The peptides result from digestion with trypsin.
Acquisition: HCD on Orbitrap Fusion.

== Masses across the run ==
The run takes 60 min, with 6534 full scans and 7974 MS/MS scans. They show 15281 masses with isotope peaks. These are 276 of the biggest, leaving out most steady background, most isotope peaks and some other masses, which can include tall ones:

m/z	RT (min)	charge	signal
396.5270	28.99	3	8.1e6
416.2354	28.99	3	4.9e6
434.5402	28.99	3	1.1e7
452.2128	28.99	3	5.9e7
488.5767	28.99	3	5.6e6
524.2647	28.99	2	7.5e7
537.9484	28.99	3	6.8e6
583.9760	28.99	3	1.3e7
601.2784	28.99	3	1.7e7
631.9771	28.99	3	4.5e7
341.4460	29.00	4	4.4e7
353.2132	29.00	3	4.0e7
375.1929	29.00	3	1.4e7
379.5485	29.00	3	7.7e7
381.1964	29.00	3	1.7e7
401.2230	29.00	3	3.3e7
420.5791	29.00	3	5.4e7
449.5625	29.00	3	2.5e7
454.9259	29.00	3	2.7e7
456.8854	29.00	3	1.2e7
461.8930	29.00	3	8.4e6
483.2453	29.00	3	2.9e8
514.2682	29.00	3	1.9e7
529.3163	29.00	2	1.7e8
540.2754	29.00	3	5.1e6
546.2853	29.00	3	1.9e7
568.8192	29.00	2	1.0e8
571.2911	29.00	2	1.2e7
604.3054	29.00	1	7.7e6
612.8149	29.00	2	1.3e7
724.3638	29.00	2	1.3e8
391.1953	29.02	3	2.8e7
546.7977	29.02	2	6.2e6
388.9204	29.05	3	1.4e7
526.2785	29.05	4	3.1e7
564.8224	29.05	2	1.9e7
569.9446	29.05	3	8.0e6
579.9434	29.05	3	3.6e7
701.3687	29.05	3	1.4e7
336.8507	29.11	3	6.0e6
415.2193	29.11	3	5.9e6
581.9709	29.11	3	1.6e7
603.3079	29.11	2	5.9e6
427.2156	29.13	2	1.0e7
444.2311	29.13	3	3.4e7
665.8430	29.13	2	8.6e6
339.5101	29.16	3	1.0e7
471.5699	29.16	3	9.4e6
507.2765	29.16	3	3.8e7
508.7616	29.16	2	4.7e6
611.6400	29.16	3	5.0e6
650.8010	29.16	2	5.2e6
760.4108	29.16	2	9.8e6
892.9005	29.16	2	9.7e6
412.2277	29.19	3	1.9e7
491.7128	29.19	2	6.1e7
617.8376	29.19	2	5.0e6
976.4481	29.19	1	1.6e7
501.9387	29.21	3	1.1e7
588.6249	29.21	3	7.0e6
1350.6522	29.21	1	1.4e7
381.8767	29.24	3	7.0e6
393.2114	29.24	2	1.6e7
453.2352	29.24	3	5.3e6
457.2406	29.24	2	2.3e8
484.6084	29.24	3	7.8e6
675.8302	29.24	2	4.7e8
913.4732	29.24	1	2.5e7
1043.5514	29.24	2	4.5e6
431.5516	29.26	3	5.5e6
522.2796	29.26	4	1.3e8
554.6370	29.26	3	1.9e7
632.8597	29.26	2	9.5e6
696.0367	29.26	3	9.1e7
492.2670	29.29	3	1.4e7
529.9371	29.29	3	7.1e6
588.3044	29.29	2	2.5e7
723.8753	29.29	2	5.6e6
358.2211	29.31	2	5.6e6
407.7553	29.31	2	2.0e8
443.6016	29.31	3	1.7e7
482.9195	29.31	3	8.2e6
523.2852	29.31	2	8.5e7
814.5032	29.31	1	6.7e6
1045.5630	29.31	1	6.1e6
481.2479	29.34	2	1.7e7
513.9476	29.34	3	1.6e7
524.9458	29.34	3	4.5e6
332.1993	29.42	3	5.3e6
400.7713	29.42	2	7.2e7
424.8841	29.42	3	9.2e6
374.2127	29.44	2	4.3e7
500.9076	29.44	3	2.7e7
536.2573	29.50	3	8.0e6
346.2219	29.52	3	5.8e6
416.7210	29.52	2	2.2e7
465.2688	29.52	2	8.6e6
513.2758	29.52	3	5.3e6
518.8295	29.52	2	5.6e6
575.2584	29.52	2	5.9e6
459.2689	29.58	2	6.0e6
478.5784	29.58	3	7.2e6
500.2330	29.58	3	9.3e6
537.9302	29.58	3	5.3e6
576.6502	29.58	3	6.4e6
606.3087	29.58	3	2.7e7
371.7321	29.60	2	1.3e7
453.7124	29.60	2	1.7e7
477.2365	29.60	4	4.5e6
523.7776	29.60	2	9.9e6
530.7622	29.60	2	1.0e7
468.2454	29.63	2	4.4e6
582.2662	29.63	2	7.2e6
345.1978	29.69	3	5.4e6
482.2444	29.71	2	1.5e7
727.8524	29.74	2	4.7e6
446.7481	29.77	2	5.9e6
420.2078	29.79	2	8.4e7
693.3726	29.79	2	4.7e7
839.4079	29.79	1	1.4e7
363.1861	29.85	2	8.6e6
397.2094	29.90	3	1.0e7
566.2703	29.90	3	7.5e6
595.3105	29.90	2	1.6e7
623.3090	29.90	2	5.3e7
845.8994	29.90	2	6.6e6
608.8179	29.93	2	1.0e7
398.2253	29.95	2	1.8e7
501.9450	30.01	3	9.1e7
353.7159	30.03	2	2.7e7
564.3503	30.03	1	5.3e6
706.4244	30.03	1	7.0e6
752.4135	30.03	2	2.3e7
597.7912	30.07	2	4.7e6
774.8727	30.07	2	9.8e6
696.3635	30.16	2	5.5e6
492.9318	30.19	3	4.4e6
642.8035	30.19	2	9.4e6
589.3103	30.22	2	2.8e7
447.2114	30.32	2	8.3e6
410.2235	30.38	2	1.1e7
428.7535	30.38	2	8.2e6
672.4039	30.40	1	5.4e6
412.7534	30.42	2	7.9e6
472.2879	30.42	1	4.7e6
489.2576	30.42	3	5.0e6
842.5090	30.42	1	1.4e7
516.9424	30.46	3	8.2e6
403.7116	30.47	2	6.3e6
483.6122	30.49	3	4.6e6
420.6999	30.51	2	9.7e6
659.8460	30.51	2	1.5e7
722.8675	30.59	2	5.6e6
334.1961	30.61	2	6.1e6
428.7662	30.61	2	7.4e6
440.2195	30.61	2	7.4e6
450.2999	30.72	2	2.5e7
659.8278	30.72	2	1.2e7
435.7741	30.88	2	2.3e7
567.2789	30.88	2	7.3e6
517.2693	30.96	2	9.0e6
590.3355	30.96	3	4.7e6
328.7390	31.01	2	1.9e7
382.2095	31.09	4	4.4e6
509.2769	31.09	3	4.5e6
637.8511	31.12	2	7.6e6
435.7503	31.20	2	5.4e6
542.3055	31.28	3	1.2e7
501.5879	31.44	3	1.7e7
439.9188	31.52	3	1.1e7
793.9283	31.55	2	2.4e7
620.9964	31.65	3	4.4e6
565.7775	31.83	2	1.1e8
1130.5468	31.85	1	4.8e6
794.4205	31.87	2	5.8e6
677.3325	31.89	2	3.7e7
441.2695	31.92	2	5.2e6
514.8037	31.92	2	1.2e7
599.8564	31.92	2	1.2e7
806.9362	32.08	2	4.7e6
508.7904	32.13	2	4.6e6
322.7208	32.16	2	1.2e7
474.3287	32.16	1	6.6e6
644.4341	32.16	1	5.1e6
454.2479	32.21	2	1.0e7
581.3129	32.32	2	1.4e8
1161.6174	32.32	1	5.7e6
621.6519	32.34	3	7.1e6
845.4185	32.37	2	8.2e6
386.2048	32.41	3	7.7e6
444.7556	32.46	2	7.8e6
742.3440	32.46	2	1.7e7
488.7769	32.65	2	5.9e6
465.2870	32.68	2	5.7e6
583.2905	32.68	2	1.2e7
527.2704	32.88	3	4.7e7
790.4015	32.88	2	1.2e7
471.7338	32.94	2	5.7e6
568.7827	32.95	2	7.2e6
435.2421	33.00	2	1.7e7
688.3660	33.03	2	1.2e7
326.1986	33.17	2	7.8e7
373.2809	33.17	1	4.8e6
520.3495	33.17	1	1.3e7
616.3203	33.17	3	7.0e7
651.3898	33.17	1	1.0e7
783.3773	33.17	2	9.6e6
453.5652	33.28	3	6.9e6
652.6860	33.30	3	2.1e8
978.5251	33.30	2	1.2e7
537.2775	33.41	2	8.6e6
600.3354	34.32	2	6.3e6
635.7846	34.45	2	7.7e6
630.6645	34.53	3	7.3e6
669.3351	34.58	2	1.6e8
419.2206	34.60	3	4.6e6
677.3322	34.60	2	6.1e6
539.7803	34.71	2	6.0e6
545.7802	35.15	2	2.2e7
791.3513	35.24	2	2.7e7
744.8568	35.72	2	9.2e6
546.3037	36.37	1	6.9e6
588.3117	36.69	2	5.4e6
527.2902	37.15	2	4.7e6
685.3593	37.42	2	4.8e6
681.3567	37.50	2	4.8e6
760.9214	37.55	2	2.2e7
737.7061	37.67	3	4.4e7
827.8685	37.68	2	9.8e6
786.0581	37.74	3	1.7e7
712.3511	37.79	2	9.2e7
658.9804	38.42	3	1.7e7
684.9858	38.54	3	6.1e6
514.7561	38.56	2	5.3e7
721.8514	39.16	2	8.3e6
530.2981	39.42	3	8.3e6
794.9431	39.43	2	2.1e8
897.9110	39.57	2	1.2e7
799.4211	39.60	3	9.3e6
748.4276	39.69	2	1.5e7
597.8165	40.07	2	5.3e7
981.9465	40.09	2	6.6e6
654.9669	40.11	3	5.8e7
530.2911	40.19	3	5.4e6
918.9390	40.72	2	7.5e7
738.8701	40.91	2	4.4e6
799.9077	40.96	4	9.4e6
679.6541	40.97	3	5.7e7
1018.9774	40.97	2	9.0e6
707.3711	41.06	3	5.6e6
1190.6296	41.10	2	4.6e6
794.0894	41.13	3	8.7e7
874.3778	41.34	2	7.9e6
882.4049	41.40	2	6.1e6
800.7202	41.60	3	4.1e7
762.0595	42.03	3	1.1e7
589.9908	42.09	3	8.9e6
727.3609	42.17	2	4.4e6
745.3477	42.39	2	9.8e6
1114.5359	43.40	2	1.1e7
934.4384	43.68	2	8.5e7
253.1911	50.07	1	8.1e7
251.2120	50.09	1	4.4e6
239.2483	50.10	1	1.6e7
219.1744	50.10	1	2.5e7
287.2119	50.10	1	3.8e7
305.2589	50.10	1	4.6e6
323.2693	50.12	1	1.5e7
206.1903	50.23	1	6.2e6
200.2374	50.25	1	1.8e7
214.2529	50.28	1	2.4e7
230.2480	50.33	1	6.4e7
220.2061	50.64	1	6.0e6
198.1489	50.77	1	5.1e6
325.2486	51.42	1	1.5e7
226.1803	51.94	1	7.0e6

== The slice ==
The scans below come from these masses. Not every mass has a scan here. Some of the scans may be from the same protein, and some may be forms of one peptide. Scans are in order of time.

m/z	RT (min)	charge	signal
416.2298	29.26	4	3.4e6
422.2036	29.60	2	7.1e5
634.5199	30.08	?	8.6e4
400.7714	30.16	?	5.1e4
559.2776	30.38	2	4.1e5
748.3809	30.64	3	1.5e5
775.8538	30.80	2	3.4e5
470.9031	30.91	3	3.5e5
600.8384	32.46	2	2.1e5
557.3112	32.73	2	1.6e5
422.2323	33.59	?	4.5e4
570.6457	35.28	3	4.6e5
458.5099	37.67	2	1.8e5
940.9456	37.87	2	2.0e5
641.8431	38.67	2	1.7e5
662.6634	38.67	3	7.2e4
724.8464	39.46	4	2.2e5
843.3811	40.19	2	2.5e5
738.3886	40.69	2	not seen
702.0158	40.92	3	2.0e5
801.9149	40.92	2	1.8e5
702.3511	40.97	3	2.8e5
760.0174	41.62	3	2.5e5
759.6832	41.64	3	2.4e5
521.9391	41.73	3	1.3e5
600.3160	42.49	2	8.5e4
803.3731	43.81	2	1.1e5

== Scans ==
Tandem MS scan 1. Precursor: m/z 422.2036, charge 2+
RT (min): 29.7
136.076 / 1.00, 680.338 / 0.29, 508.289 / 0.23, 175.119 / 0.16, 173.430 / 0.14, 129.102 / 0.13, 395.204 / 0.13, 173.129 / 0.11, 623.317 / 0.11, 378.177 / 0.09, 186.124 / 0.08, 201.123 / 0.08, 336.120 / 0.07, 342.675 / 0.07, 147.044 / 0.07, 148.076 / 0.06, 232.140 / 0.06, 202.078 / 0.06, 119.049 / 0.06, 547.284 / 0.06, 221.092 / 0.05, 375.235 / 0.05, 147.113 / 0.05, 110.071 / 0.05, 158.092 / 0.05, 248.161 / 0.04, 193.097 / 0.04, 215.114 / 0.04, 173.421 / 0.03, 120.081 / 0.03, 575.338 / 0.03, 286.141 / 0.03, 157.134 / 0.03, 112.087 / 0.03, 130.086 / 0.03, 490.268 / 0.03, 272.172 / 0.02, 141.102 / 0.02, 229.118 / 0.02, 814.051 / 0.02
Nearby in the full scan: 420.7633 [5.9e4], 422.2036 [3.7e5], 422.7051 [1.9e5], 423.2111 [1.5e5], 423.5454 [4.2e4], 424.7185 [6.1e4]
Peptide call: YGDIYGR (99%)
Protein: Ryanodine receptor 1 (ryr1b, A0ABM3FC14, Salmo salar)
Fragment assignments:
* 175.119 = y1
* 232.140 = y2
* 395.204 = y3
* 508.289 = y4
* 623.317 = y5
* 680.338 = y6
* 221.092 = b2
* 336.120 = b3
* 158.092 = y1-NH3
* 215.114 = y2-NH3
* 378.177 = y3-NH3
* 193.097 = a2
* 201.123 = internal-DI-CO
* 229.118 = internal-DI
* 286.141 = internal-GDI
* 112.087 = imm(R-NH3)
* 136.076 = imm(Y)

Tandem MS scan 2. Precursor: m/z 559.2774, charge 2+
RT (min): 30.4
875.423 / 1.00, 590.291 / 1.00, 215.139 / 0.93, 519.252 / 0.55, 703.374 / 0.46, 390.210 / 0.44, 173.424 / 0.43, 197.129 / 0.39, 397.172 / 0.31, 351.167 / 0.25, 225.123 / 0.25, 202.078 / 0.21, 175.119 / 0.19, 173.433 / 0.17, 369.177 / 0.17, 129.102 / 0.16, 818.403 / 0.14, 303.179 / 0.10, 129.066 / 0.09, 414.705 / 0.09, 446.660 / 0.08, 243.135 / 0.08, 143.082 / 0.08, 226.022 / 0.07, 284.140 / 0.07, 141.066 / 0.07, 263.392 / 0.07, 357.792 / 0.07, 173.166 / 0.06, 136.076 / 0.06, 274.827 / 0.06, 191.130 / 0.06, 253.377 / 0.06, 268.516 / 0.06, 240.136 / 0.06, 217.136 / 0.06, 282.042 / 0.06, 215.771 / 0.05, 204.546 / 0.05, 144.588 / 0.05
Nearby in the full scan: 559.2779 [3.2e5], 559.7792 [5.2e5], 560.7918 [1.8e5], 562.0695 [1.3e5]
Peptide call: EIGDLAESGAR (99%)
Protein: Ryanodine receptor 1 (ryr1b, A0ABM3FC14, Salmo salar)
Fragment assignments:
* 175.119 = y1
* 303.179 = y3
* 390.210 = y4
* 519.252 = y5
* 590.291 = y6
* 703.374 = y7
* 818.403 = y8
* 875.423 = y9
* 243.135 = b2
* 225.123 = b2-H2O
* 397.172 = b4-H2O
* 215.139 = a2
* 129.066 = internal-GA

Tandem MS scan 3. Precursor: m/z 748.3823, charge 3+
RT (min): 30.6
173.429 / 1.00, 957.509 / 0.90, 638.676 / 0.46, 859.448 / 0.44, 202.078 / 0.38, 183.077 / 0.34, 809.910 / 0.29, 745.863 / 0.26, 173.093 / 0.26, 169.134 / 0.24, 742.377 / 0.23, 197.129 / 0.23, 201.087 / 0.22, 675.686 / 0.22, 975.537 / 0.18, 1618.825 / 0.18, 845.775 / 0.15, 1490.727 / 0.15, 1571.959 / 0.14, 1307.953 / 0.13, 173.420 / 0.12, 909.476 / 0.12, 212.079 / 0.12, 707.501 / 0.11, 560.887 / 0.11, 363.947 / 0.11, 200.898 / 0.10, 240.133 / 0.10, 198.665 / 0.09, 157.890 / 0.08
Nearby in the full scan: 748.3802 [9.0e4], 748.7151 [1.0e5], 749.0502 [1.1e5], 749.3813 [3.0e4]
Peptide call: EAEPVVKEEEQEVKEETLK (90%)
Protein: Ryanodine receptor 1 (ryr1b, A0ABM3FC14, Salmo salar)
Fragment assignments:
* 975.537 = y8
* 1490.727 = y12
* 745.863 = y12^2
* 1618.825 = y13
* 809.910 = y13^2
* 859.448 = y14^2
* 957.509 = y16^2
* 638.676 = y16^3
* 201.087 = b2
* 183.077 = b2-H2O
* 173.093 = a2
* 742.377 = prec-H2O^3
* 169.134 = internal-PV-CO
* 197.129 = internal-PV

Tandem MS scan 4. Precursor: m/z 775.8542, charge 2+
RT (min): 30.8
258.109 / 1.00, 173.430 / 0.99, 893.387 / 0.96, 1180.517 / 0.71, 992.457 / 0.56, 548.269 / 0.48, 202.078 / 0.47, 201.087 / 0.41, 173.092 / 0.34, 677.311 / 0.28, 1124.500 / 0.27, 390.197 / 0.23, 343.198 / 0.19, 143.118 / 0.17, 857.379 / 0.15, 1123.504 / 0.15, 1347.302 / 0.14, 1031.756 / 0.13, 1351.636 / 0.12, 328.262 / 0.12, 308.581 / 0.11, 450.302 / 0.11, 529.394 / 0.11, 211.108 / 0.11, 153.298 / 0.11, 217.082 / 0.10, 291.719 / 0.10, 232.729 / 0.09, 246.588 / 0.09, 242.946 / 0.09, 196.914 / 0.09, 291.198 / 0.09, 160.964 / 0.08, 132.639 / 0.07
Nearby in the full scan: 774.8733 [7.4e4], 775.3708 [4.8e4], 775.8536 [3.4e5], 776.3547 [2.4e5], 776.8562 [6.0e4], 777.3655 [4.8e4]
Peptide call: AEGLGMVSEEGTNEK (99%)
Protein: Ryanodine receptor 1 (ryr1b, A0ABM3FC14, Salmo salar)
Fragment assignments:
* 390.197 = y3
* 548.269 = y5
* 677.311 = y6
* 893.387 = y8
* 992.457 = y9
* 1123.504 = y10
* 1180.517 = y11
* 201.087 = b2
* 258.109 = b3
* 173.092 = a2
* 217.082 = internal-SE

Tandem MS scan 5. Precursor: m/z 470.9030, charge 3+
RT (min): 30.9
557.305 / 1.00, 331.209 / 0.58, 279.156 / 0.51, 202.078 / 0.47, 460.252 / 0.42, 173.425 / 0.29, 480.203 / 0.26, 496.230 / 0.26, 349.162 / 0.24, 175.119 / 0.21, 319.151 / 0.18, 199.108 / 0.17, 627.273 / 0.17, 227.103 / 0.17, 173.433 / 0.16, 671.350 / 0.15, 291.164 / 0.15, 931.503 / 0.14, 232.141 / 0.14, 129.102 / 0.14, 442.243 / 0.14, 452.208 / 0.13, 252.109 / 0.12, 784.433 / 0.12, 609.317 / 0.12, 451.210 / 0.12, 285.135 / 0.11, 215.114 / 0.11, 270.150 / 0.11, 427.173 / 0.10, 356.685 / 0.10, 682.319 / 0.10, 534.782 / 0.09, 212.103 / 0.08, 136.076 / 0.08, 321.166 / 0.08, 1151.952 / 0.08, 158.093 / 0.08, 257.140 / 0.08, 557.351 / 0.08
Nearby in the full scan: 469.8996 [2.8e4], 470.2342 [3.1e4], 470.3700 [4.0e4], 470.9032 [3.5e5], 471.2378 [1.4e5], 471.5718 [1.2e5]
Peptide call: MPNHFLNPEVGR (99%)
Protein: Ryanodine receptor 1 (ryr1b, A0ABM3FC14, Salmo salar)
Fragment assignments:
* 175.119 = y1
* 232.141 = y2
* 331.209 = y3
* 460.252 = y4
* 557.305 = y5
* 279.156 = y5^2
* 671.350 = y6
* 784.433 = y7
* 931.503 = y8
* 534.782 = y9^2
* 480.203 = b4
* 627.273 = b5
* 158.093 = y1-NH3
* 215.114 = y2-NH3
* 442.243 = y4-H2O
* 270.150 = y5-H2O^2
* 452.208 = a4
* 199.108 = internal-PE-CO
* 212.103 = internal-PN
* 227.103 = internal-PE
* 252.109 = internal-NH
* 257.140 = internal-HF-CO
* 285.135 = internal-HF
* 349.162 = internal-PNH
* 496.230 = internal-PNHF
* 609.317 = internal-PNHFL

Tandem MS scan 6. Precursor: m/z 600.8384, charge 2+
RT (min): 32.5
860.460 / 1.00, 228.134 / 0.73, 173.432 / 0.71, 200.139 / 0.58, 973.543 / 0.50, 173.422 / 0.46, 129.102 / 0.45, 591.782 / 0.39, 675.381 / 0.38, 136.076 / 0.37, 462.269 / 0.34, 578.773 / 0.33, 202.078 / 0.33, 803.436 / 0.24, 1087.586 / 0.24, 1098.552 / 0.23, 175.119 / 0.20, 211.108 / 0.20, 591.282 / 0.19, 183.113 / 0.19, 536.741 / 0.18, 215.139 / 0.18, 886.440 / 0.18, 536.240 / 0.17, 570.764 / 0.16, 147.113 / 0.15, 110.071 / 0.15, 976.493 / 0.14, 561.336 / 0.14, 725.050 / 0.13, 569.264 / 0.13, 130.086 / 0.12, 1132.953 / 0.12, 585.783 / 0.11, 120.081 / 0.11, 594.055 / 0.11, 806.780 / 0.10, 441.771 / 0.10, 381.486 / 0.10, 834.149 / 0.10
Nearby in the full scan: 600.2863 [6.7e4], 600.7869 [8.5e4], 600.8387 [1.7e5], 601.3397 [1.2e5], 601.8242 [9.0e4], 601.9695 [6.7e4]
Peptide call: LNLGQNVSSLR (50%) or INLGQNVSSLR (50%)
Protein: Ryanodine receptor 1 (ryr1b, A0ABM3FC14, Salmo salar)
Fragment assignments for the leading candidate:
* 175.119 = y1
* 462.269 = y4
* 561.336 = y5
* 675.381 = y6
* 803.436 = y7
* 860.460 = y8
* 973.543 = y9
* 1087.586 = y10
* 228.134 = b2
* 211.108 = b2-NH3
* 200.139 = a2

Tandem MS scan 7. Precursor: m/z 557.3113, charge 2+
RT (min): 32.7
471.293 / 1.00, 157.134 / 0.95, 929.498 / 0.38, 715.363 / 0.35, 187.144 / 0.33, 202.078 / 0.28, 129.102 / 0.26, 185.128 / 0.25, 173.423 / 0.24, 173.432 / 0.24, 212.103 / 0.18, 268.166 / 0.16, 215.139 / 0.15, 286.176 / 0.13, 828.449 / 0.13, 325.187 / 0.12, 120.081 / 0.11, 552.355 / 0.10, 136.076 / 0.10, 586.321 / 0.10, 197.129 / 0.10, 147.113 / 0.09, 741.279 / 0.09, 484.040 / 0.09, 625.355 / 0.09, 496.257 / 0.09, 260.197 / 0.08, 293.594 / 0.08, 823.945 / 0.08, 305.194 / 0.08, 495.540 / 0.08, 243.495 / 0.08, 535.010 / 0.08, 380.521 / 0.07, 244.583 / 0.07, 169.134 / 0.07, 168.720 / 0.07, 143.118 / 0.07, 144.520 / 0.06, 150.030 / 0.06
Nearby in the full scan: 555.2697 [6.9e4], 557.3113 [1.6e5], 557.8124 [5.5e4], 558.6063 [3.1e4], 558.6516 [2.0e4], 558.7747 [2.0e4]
Peptide call: AITLEDPNIK (99%)
Protein: NADH-cytochrome b5 reductase (LOC106576319, A0A1S3N0F0, Salmo salar)
Fragment assignments:
* 147.113 = y1
* 260.197 = y2
* 471.293 = y4
* 586.321 = y5
* 715.363 = y6
* 828.449 = y7
* 929.498 = y8
* 185.128 = b2
* 286.176 = b3
* 129.102 = y1-H2O
* 268.166 = b3-H2O
* 157.134 = a2
* 187.144 = internal-IT-CO
* 197.129 = internal-IT-H2O
* 212.103 = internal-PN
* 215.139 = internal-IT
* 325.187 = internal-PNI

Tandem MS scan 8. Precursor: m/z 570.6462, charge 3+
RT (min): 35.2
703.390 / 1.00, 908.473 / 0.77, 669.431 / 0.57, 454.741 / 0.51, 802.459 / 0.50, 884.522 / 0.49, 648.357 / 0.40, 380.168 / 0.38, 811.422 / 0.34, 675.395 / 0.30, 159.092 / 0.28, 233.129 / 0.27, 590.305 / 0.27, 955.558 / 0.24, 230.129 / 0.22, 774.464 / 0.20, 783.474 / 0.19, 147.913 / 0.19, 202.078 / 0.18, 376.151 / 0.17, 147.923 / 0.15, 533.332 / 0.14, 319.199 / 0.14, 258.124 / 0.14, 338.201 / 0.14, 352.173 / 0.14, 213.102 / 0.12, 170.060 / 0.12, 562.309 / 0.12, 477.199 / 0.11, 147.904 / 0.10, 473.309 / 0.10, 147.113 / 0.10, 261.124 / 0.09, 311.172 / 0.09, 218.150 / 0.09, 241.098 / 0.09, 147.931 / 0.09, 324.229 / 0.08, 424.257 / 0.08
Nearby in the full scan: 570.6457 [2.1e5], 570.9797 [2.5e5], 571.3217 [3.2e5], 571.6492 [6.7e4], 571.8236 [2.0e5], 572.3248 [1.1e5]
Peptide call: GGGAHPLLVPYDTLTAK (99%)
Protein: Ryanodine receptor 1 (ryr1b, A0ABM3FC14, Salmo salar)
Fragment assignments:
* 147.113 = y1
* 218.150 = y2
* 319.199 = y3
* 533.332 = y5
* 648.357 = y6
* 811.422 = y7
* 908.473 = y8
* 454.741 = y8^2
* 380.168 = b5
* 590.305 = b7
* 703.390 = b8
* 802.459 = b9
* 352.173 = a5
* 562.309 = a7
* 675.395 = a8
* 774.464 = a9
* 233.129 = internal-PY-CO
* 261.124 = internal-PY
* 324.229 = internal-PLL
* 376.151 = internal-PYD
* 477.199 = internal-PYDT

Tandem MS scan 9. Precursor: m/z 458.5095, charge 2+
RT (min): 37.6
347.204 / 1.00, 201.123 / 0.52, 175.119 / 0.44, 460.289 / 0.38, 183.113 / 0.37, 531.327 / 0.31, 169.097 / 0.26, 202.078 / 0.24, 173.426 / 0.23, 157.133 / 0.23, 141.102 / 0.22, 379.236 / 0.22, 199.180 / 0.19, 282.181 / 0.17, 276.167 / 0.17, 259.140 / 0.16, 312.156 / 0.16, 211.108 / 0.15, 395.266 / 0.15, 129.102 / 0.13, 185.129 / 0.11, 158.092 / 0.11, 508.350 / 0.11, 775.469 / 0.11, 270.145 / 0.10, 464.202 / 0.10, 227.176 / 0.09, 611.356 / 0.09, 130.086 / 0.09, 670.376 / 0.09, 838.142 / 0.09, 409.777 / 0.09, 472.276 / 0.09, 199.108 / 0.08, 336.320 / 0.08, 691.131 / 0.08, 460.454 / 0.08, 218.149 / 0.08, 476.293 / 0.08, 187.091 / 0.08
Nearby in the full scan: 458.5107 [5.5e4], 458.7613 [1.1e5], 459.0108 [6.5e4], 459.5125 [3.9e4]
Peptide call: not identified

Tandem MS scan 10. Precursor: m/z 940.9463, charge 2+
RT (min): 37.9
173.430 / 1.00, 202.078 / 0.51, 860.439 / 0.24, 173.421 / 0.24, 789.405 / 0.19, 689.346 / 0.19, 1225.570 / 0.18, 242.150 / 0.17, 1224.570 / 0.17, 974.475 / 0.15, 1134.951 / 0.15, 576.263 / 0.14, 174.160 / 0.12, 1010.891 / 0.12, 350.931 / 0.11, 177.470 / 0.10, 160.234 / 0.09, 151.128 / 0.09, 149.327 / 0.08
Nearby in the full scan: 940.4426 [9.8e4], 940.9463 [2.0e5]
Peptide call: IQNNWSYGEVLDENAK as its M+1 isotope (90%)
Protein: Ryanodine receptor 1 (ryr1b, A0ABM3FC14, Salmo salar)
Fragment assignments:
* 576.263 = y5
* 689.346 = y6
* 974.475 = y9
* 1224.570 = y11
* 242.150 = b2
* 1225.570 = y11 iso1

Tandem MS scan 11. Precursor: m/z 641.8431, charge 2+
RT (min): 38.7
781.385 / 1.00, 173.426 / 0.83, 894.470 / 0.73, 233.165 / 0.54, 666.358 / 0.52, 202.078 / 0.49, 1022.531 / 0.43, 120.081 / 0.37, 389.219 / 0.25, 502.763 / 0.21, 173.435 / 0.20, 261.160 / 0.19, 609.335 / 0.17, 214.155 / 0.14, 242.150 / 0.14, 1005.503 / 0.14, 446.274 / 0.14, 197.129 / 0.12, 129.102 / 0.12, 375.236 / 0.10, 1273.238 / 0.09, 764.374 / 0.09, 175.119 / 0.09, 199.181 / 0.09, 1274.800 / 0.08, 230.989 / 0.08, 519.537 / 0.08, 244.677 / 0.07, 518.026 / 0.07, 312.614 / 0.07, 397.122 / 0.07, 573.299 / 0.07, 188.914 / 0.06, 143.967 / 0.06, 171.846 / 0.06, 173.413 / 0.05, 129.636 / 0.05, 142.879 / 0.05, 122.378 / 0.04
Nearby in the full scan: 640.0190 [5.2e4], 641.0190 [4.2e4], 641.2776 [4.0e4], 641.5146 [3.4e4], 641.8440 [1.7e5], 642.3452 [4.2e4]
Peptide call: FLQLN(+0.98)GYAVTR (99%)
Protein: Ryanodine receptor 1 (ryr1b, A0ABM3FC14, Salmo salar)
Fragment assignments:
* 175.119 = y1
* 375.236 = y3
* 446.274 = y4
* 609.335 = y5
* 666.358 = y6
* 781.385 = y7
* 894.470 = y8
* 1022.531 = y9
* 261.160 = b2
* 389.219 = b3
* 1005.503 = y9-NH3
* 502.763 = y9-H2O^2
* 233.165 = a2
* 214.155 = internal-LQ-CO
* 242.150 = internal-LQ
* 120.081 = imm(F)

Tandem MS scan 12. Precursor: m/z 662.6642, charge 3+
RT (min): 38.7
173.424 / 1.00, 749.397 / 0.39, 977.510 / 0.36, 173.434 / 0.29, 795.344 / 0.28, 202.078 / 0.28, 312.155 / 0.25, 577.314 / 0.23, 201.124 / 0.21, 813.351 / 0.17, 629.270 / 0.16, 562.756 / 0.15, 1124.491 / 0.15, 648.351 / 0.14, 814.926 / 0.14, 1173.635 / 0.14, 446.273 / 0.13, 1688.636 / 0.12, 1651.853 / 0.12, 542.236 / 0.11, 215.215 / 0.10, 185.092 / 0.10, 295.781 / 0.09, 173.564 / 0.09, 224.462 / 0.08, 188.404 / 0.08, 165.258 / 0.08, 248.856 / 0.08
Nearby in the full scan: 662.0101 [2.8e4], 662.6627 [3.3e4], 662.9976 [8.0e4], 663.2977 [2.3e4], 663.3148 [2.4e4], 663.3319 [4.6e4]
Peptide call: PSHGYSPSPVDITAMALSR (99%)
Protein: Ryanodine receptor 1 (ryr1b, A0ABM3FC14, Salmo salar)
Fragment assignments:
* 446.273 = y4
* 577.314 = y5
* 648.351 = y6
* 749.397 = y7
* 977.510 = y9
* 1173.635 = y11
* 185.092 = b2
* 542.236 = b5
* 629.270 = b6
* 813.351 = b8
* 1124.491 = b11
* 562.756 = b11^2
* 795.344 = b8-H2O
* 201.124 = internal-LS
* 312.155 = internal-PVD

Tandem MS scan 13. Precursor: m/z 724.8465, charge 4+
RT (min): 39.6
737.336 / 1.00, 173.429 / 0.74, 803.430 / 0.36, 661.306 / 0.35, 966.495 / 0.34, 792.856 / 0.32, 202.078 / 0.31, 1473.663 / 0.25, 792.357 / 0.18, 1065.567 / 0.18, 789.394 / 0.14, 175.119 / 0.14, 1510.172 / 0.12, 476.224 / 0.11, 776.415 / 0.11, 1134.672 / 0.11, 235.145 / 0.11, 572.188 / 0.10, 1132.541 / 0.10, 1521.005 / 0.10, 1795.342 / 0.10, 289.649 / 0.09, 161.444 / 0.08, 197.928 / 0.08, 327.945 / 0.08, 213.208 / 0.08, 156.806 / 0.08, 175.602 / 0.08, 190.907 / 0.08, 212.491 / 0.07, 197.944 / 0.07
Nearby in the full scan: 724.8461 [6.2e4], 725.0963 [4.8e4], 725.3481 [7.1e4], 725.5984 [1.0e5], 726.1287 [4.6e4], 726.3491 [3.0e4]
Peptide call: KLEFDGLYVTEQPEDDDIKGQWDR (90%)
Protein: Ryanodine receptor 1 (ryr1b, A0ABM3FC14, Salmo salar)
Fragment assignments:
* 175.119 = y1
* 476.224 = y3
* 661.306 = y5
* 789.394 = y6
* 1132.541 = y9
* 1473.663 = y12
* 737.336 = y12^2
* 803.430 = b7
* 966.495 = b8
* 1065.567 = b9
* 792.357 = y13-H2O^2
* 792.856 = y13-NH3^2
* 572.188 = internal-PEDDD

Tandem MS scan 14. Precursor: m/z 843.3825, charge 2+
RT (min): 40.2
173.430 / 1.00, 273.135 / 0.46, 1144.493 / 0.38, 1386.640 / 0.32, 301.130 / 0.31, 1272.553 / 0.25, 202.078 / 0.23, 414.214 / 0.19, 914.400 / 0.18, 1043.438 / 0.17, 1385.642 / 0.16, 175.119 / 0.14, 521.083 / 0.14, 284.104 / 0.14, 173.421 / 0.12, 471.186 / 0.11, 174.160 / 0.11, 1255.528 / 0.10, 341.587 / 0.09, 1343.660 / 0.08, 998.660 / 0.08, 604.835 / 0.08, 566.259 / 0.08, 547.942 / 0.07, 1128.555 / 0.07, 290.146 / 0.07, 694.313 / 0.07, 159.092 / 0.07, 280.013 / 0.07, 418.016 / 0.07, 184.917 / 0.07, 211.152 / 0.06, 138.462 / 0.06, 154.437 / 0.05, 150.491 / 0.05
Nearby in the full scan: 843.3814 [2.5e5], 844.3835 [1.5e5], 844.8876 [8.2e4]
Peptide call: NWLQTEGYQFEDR (99%)
Protein: Ryanodine receptor 1 (ryr1b, A0ABM3FC14, Salmo salar)
Fragment assignments:
* 175.119 = y1
* 290.146 = y2
* 566.259 = y4
* 694.313 = y5
* 914.400 = y7
* 1043.438 = y8
* 1144.493 = y9
* 1272.553 = y10
* 1385.642 = y11
* 301.130 = b2
* 414.214 = b3
* 1255.528 = y10-NH3
* 284.104 = b2-NH3
* 273.135 = a2
* 159.092 = imm(W)

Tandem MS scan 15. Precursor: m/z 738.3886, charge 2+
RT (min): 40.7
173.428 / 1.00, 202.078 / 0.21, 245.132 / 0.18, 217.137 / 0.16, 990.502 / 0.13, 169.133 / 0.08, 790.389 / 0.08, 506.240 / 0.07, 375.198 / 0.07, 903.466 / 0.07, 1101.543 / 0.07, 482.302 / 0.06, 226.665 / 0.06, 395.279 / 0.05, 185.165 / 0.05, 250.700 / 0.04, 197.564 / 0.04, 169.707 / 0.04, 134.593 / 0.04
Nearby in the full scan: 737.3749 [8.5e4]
Peptide call: LMIQSIGNIMNNK (99%)
Protein: Ryanodine receptor 1 (ryr1b, A0ABM3FC14, Salmo salar)
Fragment assignments:
* 375.198 = y3
* 506.240 = y4
* 790.389 = y7
* 903.466 = y8
* 990.502 = y9
* 245.132 = b2
* 1101.543 = y10-NH3
* 217.137 = a2

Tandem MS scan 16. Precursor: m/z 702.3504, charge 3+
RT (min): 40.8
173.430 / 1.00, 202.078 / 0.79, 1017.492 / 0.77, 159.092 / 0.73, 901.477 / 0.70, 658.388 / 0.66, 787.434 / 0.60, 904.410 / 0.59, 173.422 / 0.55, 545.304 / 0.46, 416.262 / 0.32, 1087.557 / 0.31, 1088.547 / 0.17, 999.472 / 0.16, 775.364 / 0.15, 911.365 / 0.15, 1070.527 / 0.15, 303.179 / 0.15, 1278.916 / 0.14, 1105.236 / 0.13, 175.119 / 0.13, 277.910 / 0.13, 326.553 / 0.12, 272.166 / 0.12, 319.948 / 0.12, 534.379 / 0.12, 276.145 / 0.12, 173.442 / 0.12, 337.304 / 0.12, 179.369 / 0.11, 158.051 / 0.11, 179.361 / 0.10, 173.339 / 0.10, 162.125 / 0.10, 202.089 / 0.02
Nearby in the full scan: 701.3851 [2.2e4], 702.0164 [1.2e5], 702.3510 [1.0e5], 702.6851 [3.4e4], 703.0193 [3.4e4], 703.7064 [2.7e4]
Peptide call: KPAEEGYELWNELEIQR as its M+1 isotope (99%)
Protein: Ryanodine receptor 1 (ryr1b, A0ABM3FC14, Salmo salar)
Fragment assignments:
* 175.119 = y1
* 303.179 = y2
* 416.262 = y3
* 545.304 = y4
* 658.388 = y5
* 787.434 = y6
* 901.477 = y7
* 1087.557 = y8
* 775.364 = b7
* 904.410 = b8
* 1017.492 = b9
* 1070.527 = y8-NH3
* 999.472 = b9-H2O
* 159.092 = imm(W)

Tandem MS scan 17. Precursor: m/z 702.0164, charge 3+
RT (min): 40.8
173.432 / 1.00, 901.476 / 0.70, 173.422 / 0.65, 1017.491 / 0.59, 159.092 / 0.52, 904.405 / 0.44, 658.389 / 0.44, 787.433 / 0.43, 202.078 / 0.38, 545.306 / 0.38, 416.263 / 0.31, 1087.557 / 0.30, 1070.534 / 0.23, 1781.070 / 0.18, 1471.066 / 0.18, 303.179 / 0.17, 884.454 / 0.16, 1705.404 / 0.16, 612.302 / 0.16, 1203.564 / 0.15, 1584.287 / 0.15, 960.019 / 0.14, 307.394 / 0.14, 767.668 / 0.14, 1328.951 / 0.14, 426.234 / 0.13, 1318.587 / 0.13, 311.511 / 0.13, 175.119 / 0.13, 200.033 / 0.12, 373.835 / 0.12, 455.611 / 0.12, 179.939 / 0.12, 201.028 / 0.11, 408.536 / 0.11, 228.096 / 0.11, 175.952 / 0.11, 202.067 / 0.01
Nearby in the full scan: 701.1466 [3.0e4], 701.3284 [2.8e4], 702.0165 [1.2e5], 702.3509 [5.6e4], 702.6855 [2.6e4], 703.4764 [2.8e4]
Peptide call: KPAEEGYELWNELEIQR (99%)
Protein: Ryanodine receptor 1 (ryr1b, A0ABM3FC14, Salmo salar)
Fragment assignments:
* 175.119 = y1
* 303.179 = y2
* 416.263 = y3
* 545.306 = y4
* 658.389 = y5
* 787.433 = y6
* 901.476 = y7
* 1087.557 = y8
* 426.234 = b4
* 612.302 = b6
* 904.405 = b8
* 1017.491 = b9
* 1203.564 = b10
* 884.454 = y7-NH3
* 1070.534 = y8-NH3
* 159.092 = imm(W)

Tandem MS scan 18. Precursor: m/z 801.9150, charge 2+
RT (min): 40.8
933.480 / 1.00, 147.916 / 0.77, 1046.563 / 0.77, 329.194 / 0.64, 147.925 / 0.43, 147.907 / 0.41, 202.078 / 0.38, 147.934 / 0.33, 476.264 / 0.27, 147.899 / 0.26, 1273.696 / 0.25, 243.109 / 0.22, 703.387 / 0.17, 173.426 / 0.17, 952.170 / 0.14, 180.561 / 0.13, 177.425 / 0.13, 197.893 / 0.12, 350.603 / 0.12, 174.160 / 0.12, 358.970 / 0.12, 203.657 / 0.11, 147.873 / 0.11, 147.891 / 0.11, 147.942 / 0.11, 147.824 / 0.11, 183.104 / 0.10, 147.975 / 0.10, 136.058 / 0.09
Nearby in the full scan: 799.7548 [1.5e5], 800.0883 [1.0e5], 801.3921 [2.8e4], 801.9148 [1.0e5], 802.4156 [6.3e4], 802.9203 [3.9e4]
Peptide call: SNQNLITENLFPGR (90%)
Protein: Ryanodine receptor 1 (ryr1b, A0ABM3FC14, Salmo salar)
Fragment assignments:
* 329.194 = y3
* 476.264 = y4
* 703.387 = y6
* 933.480 = y8
* 1046.563 = y9
* 1273.696 = y11

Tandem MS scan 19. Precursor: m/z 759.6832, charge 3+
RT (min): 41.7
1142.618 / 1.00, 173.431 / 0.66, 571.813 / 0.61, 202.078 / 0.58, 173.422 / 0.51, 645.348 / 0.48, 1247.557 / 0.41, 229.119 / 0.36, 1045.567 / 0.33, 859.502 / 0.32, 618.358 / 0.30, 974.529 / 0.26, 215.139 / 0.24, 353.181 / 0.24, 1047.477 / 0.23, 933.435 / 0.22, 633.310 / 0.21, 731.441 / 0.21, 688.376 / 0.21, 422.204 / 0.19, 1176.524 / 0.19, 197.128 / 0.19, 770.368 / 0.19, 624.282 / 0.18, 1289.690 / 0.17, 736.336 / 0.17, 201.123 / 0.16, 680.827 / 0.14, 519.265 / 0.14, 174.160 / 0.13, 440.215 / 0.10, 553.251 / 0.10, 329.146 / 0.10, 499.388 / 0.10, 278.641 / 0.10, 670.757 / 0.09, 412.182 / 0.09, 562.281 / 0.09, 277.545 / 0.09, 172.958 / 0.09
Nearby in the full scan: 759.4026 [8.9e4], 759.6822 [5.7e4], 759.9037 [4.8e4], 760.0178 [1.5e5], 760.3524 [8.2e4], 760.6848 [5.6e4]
Peptide call: ELQSMAEQLAENYHNTWGR (90%)
Protein: Ryanodine receptor 1 (ryr1b, A0ABM3FC14, Salmo salar)
Fragment assignments:
* 519.265 = y4
* 633.310 = y5
* 770.368 = y6
* 933.435 = y7
* 1047.477 = y8
* 1176.524 = y9
* 1247.557 = y10
* 624.282 = y10^2
* 680.827 = y11^2
* 736.336 = y12-NH3^2
* 353.181 = b3-H2O
* 440.215 = b4-H2O
* 215.139 = a2
* 329.146 = internal-AEQ

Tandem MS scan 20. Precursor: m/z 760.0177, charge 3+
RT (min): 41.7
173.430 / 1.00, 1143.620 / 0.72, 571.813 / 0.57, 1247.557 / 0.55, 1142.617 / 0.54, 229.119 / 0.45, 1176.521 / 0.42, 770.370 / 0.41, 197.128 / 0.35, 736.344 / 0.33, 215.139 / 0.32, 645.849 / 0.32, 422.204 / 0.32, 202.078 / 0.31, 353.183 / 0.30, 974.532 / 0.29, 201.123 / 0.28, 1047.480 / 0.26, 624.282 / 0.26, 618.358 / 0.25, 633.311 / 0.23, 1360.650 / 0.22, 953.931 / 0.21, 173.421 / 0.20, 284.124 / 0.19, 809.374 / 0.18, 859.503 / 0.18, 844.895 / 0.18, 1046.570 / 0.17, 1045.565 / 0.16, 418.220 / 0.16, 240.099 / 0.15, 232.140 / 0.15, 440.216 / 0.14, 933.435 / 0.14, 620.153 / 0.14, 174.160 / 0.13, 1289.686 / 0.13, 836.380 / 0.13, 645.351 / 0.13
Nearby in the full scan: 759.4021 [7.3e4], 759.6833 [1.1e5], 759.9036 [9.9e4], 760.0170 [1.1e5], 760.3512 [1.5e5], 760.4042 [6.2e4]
Peptide call: ELQSMAEQLAENYHNTWGR as its M+1 isotope (99%)
Protein: Ryanodine receptor 1 (ryr1b, A0ABM3FC14, Salmo salar)
Fragment assignments:
* 232.140 = y2
* 418.220 = y3
* 633.311 = y5
* 770.370 = y6
* 933.435 = y7
* 1047.480 = y8
* 1176.521 = y9
* 1247.557 = y10
* 624.282 = y10^2
* 1360.650 = y11
* 809.374 = y13^2
* 844.895 = y14^2
* 953.931 = y16^2
* 736.344 = y12-NH3^2
* 836.380 = y14-NH3^2
* 353.183 = b3-H2O
* 440.216 = b4-H2O
* 215.139 = a2

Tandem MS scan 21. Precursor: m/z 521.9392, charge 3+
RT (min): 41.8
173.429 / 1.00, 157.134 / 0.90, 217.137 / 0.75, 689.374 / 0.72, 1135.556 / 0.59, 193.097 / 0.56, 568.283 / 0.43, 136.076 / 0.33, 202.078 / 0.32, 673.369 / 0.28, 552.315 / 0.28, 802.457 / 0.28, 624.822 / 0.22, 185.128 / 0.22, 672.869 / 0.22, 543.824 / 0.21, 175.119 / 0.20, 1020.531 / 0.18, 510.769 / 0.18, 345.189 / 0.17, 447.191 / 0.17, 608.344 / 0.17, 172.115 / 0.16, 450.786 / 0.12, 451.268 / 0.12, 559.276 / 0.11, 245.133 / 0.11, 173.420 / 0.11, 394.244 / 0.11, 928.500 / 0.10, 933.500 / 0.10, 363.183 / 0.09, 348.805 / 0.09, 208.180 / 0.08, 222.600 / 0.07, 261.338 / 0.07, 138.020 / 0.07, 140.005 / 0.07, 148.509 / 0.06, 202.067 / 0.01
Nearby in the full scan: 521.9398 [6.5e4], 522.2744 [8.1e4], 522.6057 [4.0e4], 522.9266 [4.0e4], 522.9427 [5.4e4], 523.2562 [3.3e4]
Peptide call: AIMIDSMLHTIYR (99%)
Protein: Ryanodine receptor 1 (ryr1b, A0ABM3FC14, Salmo salar)
Fragment assignments:
* 175.119 = y1
* 451.268 = y3
* 552.315 = y4
* 689.374 = y5
* 345.189 = y5^2
* 802.457 = y6
* 933.500 = y7
* 1020.531 = y8
* 510.769 = y8^2
* 1135.556 = y9
* 568.283 = y9^2
* 624.822 = y10^2
* 185.128 = b2
* 559.276 = y9-H2O^2
* 157.134 = a2
* 217.137 = internal-IM-CO
* 245.133 = internal-IM
* 447.191 = internal-MIDS
* 136.076 = imm(Y)

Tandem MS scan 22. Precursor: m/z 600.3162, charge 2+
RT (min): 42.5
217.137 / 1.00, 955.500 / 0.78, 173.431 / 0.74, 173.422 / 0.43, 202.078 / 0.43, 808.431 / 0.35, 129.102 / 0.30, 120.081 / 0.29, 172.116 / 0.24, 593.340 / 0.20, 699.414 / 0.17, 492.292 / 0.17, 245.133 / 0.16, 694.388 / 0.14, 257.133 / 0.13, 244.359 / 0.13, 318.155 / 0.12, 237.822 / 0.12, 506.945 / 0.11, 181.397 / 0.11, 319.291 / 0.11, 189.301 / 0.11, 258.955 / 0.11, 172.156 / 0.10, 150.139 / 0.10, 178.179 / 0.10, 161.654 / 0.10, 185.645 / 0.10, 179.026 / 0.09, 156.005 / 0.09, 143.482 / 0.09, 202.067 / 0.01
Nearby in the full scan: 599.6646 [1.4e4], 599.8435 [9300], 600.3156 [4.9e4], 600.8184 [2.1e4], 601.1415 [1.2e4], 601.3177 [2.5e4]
Peptide call: MIFNTTGLFR (99%)
Protein: Ryanodine receptor 1 (ryr1b, A0ABM3FC14, Salmo salar)
Fragment assignments:
* 492.292 = y4
* 593.340 = y5
* 694.388 = y6
* 808.431 = y7
* 955.500 = y8
* 245.133 = b2
* 217.137 = a2
* 120.081 = imm(F)

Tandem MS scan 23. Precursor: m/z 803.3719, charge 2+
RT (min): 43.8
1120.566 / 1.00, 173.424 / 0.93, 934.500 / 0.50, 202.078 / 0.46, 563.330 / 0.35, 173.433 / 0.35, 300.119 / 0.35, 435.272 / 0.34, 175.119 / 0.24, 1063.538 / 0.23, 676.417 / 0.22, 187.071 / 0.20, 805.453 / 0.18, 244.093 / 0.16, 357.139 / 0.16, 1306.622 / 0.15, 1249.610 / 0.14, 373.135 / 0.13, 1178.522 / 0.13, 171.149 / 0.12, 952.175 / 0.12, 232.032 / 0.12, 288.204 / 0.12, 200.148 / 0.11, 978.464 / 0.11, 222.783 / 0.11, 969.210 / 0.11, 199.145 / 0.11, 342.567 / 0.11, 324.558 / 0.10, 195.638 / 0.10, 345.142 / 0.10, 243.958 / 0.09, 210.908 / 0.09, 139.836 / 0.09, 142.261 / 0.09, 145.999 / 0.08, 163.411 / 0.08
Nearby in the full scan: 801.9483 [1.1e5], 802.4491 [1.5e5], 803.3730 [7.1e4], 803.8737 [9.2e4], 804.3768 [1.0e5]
Peptide call: (+42.01)-AEGGEGEEEIQFLR (99%)
Protein: Ryanodine receptor 1 (ryr1b, A0ABM3FC14, Salmo salar)
Fragment assignments:
* 175.119 = y1
* 288.204 = y2
* 435.272 = y3
* 563.330 = y4
* 676.417 = y5
* 805.453 = y6
* 934.500 = y7
* 1063.538 = y8
* 1120.566 = y9
* 1249.610 = y10
* 1306.622 = y11
* 300.119 = b3
* 357.139 = b4
* 187.071 = internal-EG
* 244.093 = internal-EGG
* 373.135 = internal-EGGE

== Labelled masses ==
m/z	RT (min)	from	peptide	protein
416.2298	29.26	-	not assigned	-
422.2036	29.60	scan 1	YGDIYGR	ryr1b
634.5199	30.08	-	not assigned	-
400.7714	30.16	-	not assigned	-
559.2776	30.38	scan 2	EIGDLAESGAR	ryr1b
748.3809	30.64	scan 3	EAEPVVKEEEQEVKEETLK	ryr1b
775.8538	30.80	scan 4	AEGLGMVSEEGTNEK	ryr1b
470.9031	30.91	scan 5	MPNHFLNPEVGR	ryr1b
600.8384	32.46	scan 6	LNLGQNVSSLR (I or L uncertain)	ryr1b
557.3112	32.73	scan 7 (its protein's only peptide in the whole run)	AITLEDPNIK	NADH-cytochrome b5 reductase (A0A1S3N0F0) (rests on one peptide)
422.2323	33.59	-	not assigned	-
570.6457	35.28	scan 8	GGGAHPLLVPYDTLTAK	ryr1b
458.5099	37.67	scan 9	not assigned	-
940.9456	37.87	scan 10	IQNNWSYGEVLDENAK as its M+1 isotope	ryr1b
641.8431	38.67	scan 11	FLQLN(+0.98)GYAVTR	ryr1b
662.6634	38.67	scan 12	PSHGYSPSPVDITAMALSR	ryr1b
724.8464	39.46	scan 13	KLEFDGLYVTEQPEDDDIKGQWDR	ryr1b
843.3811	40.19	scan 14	NWLQTEGYQFEDR	ryr1b
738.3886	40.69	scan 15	LMIQSIGNIMNNK	ryr1b
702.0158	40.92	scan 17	KPAEEGYELWNELEIQR	ryr1b
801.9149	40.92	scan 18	SNQNLITENLFPGR	ryr1b
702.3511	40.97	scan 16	KPAEEGYELWNELEIQR as its M+1 isotope	ryr1b
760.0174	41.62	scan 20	ELQSMAEQLAENYHNTWGR as its M+1 isotope	ryr1b
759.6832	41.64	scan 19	ELQSMAEQLAENYHNTWGR	ryr1b
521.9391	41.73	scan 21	AIMIDSMLHTIYR	ryr1b
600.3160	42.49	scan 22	MIFNTTGLFR	ryr1b
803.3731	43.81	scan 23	(+42.01)-AEGGEGEEEIQFLR	ryr1b

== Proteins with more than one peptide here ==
- Scans 1, 2, 3, 4, 5, 6, 8, 10, 11, 12, 13, 14, 15, 16, 17, 18, 19, 20, 21, 22 and 23: 19 peptides of Ryanodine receptor 1 (ryr1b, A0ABM3FC14, Salmo salar). These scans cover residues 2-15, 405-414, 615-628, 1202-1212, 1590-1601, 2206-2218, 2608-2620, 2803-2818, 2885-2922, 2932-2948, 2963-2973, 3285-3295, 3688-3700, 3884-3898, 4533-4551, 4559-4575, 4737-4760 and 4785-4791 of its 5095 residues.